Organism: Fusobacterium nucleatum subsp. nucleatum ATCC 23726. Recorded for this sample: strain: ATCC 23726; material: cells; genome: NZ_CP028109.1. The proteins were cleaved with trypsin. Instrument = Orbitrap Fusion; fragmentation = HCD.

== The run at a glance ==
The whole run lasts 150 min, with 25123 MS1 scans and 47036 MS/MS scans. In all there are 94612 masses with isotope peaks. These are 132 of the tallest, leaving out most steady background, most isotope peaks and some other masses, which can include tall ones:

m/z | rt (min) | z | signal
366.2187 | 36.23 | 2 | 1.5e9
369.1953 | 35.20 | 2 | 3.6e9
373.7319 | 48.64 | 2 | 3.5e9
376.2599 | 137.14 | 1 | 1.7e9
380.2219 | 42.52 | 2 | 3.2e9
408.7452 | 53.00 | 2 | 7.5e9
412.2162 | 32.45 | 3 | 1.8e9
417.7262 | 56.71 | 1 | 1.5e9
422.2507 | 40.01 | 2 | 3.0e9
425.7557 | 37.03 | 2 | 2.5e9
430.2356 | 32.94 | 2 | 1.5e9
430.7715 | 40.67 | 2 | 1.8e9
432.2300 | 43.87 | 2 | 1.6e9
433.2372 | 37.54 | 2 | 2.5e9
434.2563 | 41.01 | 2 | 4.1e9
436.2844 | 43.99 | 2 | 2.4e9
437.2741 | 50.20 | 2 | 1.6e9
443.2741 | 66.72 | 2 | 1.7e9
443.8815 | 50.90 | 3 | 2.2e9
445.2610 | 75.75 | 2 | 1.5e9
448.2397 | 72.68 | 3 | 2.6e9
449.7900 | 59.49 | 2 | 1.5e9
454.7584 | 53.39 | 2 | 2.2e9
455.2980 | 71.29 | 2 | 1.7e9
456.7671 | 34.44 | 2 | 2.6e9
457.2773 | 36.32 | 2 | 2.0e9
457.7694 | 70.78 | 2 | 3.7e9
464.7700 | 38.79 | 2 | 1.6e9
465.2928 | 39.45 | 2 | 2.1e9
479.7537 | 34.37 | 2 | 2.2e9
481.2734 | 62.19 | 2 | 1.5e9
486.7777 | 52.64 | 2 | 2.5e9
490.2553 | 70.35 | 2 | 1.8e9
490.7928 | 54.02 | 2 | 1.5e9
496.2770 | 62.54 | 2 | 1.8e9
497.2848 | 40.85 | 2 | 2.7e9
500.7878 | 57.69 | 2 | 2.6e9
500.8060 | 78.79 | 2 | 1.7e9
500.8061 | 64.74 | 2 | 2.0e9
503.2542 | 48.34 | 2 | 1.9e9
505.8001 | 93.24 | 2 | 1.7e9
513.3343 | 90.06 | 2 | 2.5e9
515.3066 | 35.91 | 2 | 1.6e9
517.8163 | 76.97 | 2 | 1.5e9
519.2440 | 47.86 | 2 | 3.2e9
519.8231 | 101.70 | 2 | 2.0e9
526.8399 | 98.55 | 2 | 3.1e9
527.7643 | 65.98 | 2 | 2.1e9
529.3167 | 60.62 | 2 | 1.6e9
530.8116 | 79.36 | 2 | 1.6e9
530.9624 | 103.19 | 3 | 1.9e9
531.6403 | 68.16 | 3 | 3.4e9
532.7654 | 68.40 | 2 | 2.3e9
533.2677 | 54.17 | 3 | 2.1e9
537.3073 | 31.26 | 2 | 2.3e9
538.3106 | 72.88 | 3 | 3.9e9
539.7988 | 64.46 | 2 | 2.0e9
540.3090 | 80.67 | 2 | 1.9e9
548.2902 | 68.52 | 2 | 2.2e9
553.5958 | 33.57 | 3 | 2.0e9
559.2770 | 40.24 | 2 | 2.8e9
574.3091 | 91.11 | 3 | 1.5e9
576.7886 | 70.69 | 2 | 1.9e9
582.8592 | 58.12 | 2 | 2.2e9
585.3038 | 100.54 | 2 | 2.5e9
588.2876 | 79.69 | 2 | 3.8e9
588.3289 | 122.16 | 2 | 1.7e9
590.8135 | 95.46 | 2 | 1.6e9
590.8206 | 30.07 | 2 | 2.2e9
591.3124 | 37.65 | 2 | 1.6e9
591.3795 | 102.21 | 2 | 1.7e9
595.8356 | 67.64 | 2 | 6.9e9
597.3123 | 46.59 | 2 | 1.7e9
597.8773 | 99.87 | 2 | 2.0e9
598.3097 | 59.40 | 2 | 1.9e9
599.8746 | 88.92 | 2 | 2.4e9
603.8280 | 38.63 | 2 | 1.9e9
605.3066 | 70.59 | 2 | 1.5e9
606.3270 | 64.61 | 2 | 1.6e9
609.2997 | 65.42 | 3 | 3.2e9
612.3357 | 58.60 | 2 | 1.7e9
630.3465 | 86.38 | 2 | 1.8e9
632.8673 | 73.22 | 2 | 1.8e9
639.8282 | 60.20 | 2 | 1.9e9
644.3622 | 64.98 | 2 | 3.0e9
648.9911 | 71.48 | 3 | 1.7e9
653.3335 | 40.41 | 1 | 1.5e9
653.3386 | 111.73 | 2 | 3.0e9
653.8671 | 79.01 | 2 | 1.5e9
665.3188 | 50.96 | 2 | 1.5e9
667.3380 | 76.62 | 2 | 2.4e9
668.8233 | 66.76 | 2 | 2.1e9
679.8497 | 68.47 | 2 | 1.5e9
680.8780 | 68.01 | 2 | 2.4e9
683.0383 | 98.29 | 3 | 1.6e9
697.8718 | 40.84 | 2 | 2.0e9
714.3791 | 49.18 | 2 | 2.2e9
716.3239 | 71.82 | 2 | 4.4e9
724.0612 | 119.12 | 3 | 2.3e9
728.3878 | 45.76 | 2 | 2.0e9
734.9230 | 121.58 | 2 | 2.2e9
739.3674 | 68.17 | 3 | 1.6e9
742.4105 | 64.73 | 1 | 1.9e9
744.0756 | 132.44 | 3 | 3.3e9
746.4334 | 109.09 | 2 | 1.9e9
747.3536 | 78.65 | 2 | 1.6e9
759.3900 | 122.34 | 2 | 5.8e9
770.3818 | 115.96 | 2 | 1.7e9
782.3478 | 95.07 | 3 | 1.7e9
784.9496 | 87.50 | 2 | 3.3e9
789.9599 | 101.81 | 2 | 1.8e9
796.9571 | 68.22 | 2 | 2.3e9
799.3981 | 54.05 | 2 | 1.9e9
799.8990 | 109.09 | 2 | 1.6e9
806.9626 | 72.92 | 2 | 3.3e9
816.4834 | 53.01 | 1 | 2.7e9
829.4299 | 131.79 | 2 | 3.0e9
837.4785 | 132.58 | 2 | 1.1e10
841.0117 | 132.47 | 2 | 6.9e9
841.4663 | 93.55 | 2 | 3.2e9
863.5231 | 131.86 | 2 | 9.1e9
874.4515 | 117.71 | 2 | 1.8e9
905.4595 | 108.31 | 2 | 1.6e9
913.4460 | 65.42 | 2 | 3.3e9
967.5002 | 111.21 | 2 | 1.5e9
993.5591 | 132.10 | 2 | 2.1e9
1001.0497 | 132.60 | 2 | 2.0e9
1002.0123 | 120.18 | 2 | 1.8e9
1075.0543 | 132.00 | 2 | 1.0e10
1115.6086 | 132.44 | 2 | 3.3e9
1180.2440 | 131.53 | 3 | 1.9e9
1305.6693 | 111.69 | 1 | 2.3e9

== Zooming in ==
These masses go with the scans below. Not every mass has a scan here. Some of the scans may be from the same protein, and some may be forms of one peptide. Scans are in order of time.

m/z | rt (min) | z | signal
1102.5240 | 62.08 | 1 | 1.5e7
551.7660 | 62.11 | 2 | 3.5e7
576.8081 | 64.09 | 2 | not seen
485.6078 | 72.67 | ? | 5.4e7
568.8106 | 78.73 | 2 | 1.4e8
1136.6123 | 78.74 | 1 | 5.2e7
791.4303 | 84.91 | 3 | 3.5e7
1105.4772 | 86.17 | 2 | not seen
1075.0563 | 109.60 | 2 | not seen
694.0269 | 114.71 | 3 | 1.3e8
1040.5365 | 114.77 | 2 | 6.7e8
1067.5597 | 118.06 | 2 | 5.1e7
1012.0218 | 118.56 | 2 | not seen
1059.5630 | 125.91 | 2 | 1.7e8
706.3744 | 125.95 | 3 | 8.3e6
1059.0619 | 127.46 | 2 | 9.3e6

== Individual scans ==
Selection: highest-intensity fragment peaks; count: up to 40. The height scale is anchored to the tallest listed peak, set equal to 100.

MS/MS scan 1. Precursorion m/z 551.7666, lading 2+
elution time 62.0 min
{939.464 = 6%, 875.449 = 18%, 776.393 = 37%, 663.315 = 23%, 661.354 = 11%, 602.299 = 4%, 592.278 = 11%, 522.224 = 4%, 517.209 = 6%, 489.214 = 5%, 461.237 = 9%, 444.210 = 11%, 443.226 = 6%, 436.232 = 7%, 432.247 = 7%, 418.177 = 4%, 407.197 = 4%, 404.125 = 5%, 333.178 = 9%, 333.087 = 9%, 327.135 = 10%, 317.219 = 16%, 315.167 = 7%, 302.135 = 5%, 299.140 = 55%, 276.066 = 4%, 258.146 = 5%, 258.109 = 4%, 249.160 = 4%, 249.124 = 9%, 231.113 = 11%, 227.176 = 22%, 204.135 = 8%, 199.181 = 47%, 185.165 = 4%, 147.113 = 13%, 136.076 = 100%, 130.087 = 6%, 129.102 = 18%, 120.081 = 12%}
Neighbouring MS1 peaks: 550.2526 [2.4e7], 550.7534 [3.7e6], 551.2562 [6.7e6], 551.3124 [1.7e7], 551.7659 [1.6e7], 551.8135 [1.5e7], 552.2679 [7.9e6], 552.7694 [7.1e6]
Candidates, best first:
1. YYLAC[Carbamidomethyl]DGIK [99%]
Assignments: 129.102 y1-H2O, 130.087 y1-NH3, 136.076 imm(Y), 147.113 y1, 276.066 internal C[Carbamidomethyl]D, 299.140 a2, 317.219 y3, 327.135 b2, 333.087 internal C[Carbamidomethyl]DG, 404.125 internal AC[Carbamidomethyl]DG, 432.247 y4, 592.278 y5, 663.315 y6, 776.393 y7, 939.464 y8
Probable co-eluting peptide: LLVDSIQEGK, 2+, precursor 551.31. Ions: 204.135 y2, 227.176 b2, 333.178 y3, 461.237 y4, 661.354 y6, 875.449 y8

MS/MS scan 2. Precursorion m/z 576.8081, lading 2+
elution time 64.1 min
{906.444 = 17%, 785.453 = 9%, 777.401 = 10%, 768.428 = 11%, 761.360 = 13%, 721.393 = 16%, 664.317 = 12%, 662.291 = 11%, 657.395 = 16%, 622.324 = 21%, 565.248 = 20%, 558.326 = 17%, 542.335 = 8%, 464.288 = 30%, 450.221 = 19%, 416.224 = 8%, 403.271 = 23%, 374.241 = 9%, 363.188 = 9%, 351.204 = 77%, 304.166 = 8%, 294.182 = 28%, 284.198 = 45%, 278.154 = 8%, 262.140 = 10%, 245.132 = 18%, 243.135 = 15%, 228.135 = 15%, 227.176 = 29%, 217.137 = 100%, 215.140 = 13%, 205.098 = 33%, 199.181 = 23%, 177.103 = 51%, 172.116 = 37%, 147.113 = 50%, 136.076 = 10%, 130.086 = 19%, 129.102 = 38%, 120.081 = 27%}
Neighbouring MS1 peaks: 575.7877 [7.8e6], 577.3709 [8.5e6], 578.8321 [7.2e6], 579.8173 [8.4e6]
Candidates, best first:
1. GFVQVTM[Oxidation]NIK [99%]
Assignments: 120.081 imm(F), 129.102 y1-H2O, 130.086 y1-NH3, 147.113 y1, 177.103 a2, 205.098 b2, 304.166 b3, 374.241 y3, 416.224 y7-H2O++, 558.326 y5-CH4SO, 622.324 y5, 657.395 y6-CH4SO, 721.393 y6, 761.360 b7-H2O, 785.453 y7-CH4SO

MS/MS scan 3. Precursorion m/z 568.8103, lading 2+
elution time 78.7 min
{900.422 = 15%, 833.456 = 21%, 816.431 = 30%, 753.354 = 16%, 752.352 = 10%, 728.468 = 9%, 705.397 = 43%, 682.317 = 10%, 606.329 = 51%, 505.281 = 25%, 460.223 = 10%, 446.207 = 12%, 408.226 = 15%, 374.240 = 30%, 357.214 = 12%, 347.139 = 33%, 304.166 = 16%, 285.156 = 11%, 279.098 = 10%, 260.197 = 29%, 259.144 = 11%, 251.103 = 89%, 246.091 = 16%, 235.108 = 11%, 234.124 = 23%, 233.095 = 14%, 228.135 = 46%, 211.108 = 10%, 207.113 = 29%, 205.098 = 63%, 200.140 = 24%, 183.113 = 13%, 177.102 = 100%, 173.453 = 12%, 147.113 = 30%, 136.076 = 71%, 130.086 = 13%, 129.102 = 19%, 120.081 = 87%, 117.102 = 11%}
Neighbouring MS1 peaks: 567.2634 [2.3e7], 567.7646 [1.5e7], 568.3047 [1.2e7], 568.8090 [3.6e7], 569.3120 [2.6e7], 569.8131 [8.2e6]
Compared with scan 2, this peptide measures about 16.00 Da lighter. The peaks in common include that scan's b2, b3, y1 and y3. Moved by the same mass: that scan's y5 to 606.329, y6 to 705.397.
Candidates, best first:
1. GFVQVTMNIK [99%]
Assignments: 120.081 imm(F), 129.102 y1-H2O, 130.086 y1-NH3, 147.113 y1, 177.102 a2, 200.140 internal VQ-CO, 205.098 b2, 228.135 internal VQ, 233.095 internal TM, 246.091 internal MN, 260.197 y2, 304.166 b3, 347.139 internal TMN, 357.214 y3-NH3, 374.240 y3, 408.226 y7-H2O++, 446.207 internal VTMN, 460.223 internal QVTM, 505.281 y4, 606.329 y5, 705.397 y6, 816.431 y7-NH3, 833.456 y7

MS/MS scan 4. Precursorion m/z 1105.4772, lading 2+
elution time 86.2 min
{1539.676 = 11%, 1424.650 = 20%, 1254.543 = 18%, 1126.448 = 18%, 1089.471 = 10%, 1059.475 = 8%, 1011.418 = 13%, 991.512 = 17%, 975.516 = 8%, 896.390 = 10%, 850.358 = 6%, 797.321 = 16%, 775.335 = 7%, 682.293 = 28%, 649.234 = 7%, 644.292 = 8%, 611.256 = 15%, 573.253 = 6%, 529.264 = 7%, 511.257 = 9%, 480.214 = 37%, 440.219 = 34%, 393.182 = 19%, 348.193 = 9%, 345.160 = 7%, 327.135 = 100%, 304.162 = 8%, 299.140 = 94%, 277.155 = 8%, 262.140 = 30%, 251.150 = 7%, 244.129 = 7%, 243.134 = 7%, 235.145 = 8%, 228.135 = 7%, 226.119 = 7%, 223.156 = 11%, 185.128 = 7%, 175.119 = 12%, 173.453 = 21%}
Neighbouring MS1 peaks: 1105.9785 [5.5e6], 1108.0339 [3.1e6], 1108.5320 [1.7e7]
Against scan 1, the neutral mass is about 1107.42 Da heavier. Shared peaks include scan 1's b2. Shifted by that mass: scan 1's y1 to 1254.543 (y11 here), y3 to 1424.650 (y13 here), y4 to 1539.676 (y14 here).
Candidates, best first:
1. YYLAC[Carbamidomethyl]DGIKDDVDAMSMDK [99%]
Assignments: 185.128 internal LA, 244.129 y2-H2O, 262.140 y2, 277.155 internal YL, 299.140 a2, 327.135 b2, 345.160 internal LAC[Carbamidomethyl], 348.193 internal YLA, 393.182 y3, 440.219 b3, 480.214 y4, 511.257 b4, 611.256 y5, 682.293 y6, 797.321 y7, 850.358 y15++, 896.390 y8, 1011.418 y9, 1126.448 y10, 1254.543 y11, 1424.650 y13, 1539.676 y14

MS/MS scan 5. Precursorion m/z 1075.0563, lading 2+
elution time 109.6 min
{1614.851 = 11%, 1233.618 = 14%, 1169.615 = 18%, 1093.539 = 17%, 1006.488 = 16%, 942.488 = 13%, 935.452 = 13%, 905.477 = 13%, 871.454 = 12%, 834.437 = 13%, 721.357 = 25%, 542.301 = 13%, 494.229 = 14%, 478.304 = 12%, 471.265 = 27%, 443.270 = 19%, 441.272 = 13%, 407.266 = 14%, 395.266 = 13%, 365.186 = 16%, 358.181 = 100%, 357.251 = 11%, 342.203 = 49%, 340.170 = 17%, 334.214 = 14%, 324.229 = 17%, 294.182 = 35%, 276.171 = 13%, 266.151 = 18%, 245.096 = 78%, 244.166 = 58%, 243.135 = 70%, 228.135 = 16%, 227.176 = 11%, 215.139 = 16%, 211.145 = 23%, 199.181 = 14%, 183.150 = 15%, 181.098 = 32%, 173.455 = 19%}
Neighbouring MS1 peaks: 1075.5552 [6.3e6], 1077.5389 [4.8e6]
Candidates, best first:
1. M[Oxidation]PLIAFNINLATTNM[Oxidation]DIPK [99%]
Assignments: 181.098 b2-CH4SO, 244.166 y2, 245.096 b2, 294.182 b3-CH4SO, 324.229 internal PLI, 340.170 b3-H2O, 357.251 y3, 358.181 b3, 395.266 internal PLIA, 407.266 b4-CH4SO, 443.270 a4, 471.265 b4, 478.304 b5-CH4SO, 542.301 b5, 871.454 y8-CH4SO, 935.452 y8, 942.488 y9-CH4SO, 1006.488 y9, 1169.615 y11-CH4SO, 1233.618 y11, 1614.851 y15-CH4SO

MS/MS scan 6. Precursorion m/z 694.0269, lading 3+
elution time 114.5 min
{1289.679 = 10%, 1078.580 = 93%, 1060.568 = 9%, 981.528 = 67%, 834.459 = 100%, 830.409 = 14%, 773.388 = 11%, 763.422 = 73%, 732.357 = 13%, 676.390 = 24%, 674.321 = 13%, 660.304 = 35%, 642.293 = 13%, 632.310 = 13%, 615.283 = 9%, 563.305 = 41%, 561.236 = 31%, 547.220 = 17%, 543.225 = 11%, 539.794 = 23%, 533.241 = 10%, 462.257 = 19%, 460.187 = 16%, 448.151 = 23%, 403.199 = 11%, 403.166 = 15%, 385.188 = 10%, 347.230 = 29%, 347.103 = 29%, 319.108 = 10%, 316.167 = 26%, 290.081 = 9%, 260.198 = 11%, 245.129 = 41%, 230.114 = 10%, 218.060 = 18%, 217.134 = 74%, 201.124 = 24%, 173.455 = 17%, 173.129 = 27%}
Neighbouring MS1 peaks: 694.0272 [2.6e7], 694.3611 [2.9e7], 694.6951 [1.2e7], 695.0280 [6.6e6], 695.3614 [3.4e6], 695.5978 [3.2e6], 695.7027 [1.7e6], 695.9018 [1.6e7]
Candidates, best first:
1. VTGC[Carbamidomethyl]EIIGATPFASLTDSLK [99%]
Assignments: 173.129 a2, 201.124 b2, 217.134 internal PF-CO, 218.060 internal GC[Carbamidomethyl], 230.114 internal GAT, 245.129 internal PF, 260.198 y2, 290.081 internal C[Carbamidomethyl]E, 316.167 internal PFA, 319.108 internal TGC[Carbamidomethyl], 347.103 internal GC[Carbamidomethyl]E, 347.230 y3, 403.166 internal C[Carbamidomethyl]EI, 403.199 internal PFAS, 448.151 internal TGC[Carbamidomethyl]E, 460.187 internal GC[Carbamidomethyl]EI, 462.257 y4, 539.794 y10++, 547.220 b5, 563.305 y5, 632.310 a6, 642.293 b6-H2O, 660.304 b6, 676.390 y6, 763.422 y7, 773.388 b7, 830.409 b8, 834.459 y8, 981.528 y9, 1060.568 y10-H2O, 1078.580 y10, 1289.679 y13-H2O

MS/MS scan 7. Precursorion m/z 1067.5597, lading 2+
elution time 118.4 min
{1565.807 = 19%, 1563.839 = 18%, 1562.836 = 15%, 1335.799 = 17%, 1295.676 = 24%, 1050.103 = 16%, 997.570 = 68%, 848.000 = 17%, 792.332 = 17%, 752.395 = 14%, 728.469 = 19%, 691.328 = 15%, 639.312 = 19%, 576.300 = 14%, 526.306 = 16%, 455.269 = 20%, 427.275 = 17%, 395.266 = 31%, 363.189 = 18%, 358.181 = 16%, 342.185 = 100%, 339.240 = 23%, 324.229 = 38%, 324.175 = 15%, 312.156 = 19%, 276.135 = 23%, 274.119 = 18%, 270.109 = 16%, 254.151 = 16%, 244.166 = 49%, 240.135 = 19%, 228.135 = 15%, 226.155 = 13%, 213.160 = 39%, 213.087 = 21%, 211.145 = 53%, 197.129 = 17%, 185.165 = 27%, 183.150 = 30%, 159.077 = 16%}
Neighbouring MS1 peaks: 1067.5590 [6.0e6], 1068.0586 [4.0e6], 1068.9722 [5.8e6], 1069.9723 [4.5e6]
Candidates, best first:
1. MPLIAFNINLATTNM[Oxidation]DIPK via the M+1 peak [45%]
2. MPLIAFNINLATTDM[Oxidation]DIPK [10%]
3. another sequence or form [45%]
Different peptides fit this precursor.
Assignments for the leading candidate: 226.155 y2-H2O, 244.166 y2, 324.175 b3-H2O, 324.229 internal PLI, 339.240 y3-H2O, 342.185 b3, 395.266 internal PLIA, 427.275 a4, 455.269 b4, 526.306 b5

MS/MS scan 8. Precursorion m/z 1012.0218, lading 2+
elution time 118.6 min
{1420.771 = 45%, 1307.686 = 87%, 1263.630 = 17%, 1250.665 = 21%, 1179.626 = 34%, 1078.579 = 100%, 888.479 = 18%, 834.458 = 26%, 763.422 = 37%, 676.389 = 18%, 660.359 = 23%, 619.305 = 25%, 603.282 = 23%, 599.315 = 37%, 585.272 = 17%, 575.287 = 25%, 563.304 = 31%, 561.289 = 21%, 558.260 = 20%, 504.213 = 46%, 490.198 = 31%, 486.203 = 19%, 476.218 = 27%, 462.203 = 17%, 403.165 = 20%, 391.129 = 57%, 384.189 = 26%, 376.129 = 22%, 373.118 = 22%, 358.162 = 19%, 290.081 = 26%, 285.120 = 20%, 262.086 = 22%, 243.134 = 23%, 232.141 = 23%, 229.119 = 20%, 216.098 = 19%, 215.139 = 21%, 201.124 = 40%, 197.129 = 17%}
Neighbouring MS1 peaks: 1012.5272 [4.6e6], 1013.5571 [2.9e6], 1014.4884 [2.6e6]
Compared with scan 6, the neutral mass is about 57.03 Da lighter. Shared peaks include scan 6's b2, y5, y6, y7, y8 and y10. Moved by the same mass: that scan's b5 to 490.198, b6 to 603.282.
Candidates, best first:
1. VTGCEIIGATPFASLTDSLK [99%]
Assignments: 197.129 internal LT-H2O, 201.124 b2, 215.139 internal LT, 243.134 internal EI, 262.086 internal TGC, 290.081 internal GCE, 391.129 internal TGCE, 403.165 internal GCEI, 462.203 a5, 490.198 b5, 563.304 y5, 575.287 a6, 585.272 b6-H2O, 603.282 b6, 676.389 y6, 763.422 y7, 834.458 y8, 1078.579 y10, 1179.626 y11, 1250.665 y12, 1307.686 y13, 1420.771 y14

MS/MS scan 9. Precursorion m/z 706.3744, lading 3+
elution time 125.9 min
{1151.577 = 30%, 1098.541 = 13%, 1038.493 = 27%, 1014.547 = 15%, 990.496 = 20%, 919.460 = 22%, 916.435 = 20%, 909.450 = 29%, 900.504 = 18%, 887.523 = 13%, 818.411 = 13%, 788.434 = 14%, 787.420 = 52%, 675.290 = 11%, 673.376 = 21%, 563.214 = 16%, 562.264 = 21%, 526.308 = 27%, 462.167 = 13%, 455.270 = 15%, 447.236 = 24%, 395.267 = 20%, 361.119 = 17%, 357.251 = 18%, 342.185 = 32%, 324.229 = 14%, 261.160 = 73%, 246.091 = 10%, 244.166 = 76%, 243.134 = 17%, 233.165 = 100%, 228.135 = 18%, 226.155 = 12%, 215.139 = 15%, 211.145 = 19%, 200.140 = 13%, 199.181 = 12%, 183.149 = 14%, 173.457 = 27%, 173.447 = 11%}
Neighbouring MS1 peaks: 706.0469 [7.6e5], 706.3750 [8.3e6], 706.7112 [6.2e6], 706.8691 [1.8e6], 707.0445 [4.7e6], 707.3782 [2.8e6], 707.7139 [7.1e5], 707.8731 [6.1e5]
Candidates, best first:
1. MPLIAFNINLATTNMDIPK [98%]
Assignments: 226.155 y2-H2O, 244.166 y2, 324.229 internal PLI, 342.185 b3, 357.251 y3, 361.119 internal NMD, 395.267 internal PLIA, 455.270 b4, 462.167 internal TNMD, 526.308 b5, 673.376 b6, 787.420 b7, 818.411 y7, 900.504 b8, 919.460 y8, 990.496 y9, 1014.547 b9
Probable co-eluting peptide: LFIESFLDWNK, 2+, precursor 706.37. Ions: 261.160 b2, 447.236 y3, 562.264 y4, 909.450 y7, 1038.493 y8, 1151.577 b9

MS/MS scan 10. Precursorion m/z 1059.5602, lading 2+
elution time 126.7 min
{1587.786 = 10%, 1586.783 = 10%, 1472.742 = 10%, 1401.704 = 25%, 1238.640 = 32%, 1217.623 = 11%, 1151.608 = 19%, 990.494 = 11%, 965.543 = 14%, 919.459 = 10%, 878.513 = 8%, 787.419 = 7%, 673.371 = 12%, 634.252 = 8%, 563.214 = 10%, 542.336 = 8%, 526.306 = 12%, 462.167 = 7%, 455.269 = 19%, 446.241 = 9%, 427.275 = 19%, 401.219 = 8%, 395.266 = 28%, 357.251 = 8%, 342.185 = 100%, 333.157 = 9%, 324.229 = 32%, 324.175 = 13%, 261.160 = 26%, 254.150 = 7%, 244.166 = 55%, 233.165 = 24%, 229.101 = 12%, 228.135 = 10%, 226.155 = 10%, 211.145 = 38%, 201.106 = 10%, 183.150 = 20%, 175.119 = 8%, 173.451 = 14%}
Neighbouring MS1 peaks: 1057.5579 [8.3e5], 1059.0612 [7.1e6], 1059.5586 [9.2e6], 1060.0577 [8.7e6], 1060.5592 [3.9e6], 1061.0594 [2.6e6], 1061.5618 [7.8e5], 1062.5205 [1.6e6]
Candidates, best first:
1. MPLIAFNINLATTNMDIPK via the M+1 peak [90%]
Assignments: 201.106 a2, 226.155 y2-H2O, 229.101 b2, 244.166 y2, 324.175 b3-H2O, 324.229 internal PLI, 333.157 internal AFN, 342.185 b3, 357.251 y3, 395.266 internal PLIA, 427.275 a4, 446.241 internal IAFN, 455.269 b4, 462.167 internal TNMD, 526.306 b5, 542.336 internal PLIAF, 673.371 b6, 787.419 b7, 919.459 y8, 990.494 y9, 1217.623 y11

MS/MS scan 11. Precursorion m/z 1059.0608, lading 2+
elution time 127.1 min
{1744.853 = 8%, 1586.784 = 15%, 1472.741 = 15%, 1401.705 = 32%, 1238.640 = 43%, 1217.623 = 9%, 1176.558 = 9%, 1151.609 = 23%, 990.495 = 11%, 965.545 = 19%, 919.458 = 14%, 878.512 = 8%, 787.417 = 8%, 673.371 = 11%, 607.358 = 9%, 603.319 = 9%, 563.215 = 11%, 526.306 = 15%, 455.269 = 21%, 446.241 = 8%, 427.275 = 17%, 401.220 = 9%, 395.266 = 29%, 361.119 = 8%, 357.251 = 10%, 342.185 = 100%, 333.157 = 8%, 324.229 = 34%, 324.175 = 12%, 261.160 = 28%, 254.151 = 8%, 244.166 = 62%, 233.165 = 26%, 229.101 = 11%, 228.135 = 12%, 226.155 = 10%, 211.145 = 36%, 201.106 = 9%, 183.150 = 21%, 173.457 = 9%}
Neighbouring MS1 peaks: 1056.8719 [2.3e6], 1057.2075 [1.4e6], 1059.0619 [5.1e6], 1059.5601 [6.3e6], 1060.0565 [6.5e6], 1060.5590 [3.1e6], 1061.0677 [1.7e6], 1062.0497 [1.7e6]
Same neutral mass as scan 9, at another charge. The peaks in common include that scan's b4, b5, b6, b7, y2, y3, y8 and y9.
Candidates, best first:
1. MPLIAFNINLATTNMDIPK [99%]
Assignments: 201.106 a2, 226.155 y2-H2O, 229.101 b2, 244.166 y2, 324.175 b3-H2O, 324.229 internal PLI, 333.157 internal AFN, 342.185 b3, 357.251 y3, 361.119 internal NMD, 395.266 internal PLIA, 427.275 a4, 446.241 internal IAFN, 455.269 b4, 526.306 b5, 603.319 y5, 673.371 b6, 787.417 b7, 919.458 y8, 990.495 y9, 1217.623 y11

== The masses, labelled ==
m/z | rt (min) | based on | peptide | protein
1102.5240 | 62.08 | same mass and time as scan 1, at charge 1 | YYLAC[Carbamidomethyl]DGIK | ftcD
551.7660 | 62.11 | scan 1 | YYLAC[Carbamidomethyl]DGIK | ftcD
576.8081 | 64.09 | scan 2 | GFVQVTM[Oxidation]NIK | ftcD
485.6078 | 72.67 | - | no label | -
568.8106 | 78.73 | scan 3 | GFVQVTMNIK | ftcD
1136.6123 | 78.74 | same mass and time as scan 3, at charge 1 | GFVQVTMNIK | ftcD
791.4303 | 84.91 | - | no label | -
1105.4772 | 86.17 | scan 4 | YYLAC[Carbamidomethyl]DGIKDDVDAMSMDK | ftcD
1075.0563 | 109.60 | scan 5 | M[Oxidation]PLIAFNINLATTNM[Oxidation]DIPK | ftcD
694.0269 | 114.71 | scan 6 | VTGC[Carbamidomethyl]EIIGATPFASLTDSLK | ftcD
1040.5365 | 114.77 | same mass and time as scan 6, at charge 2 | VTGC[Carbamidomethyl]EIIGATPFASLTDSLK | ftcD
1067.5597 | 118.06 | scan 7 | MPLIAFNINLATTNM[Oxidation]DIPK via the M+1 peak (only a guess) | ftcD, if the peptide is right
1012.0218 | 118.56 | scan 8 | VTGCEIIGATPFASLTDSLK | ftcD
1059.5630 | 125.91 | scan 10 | MPLIAFNINLATTNMDIPK via the M+1 peak | ftcD
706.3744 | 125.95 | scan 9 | MPLIAFNINLATTNMDIPK | ftcD
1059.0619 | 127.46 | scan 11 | MPLIAFNINLATTNMDIPK | ftcD

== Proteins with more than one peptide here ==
- Scans 1, 2, 3, 4, 5, 6, 8, 9, 10 and 11: 5 peptides of glutamate formimidoyltransferase (ftcD, D5RBK0). These scans cover residues 180-198, 225-234 and 259-297 of its 321 residues. Scan 7 may belong here too.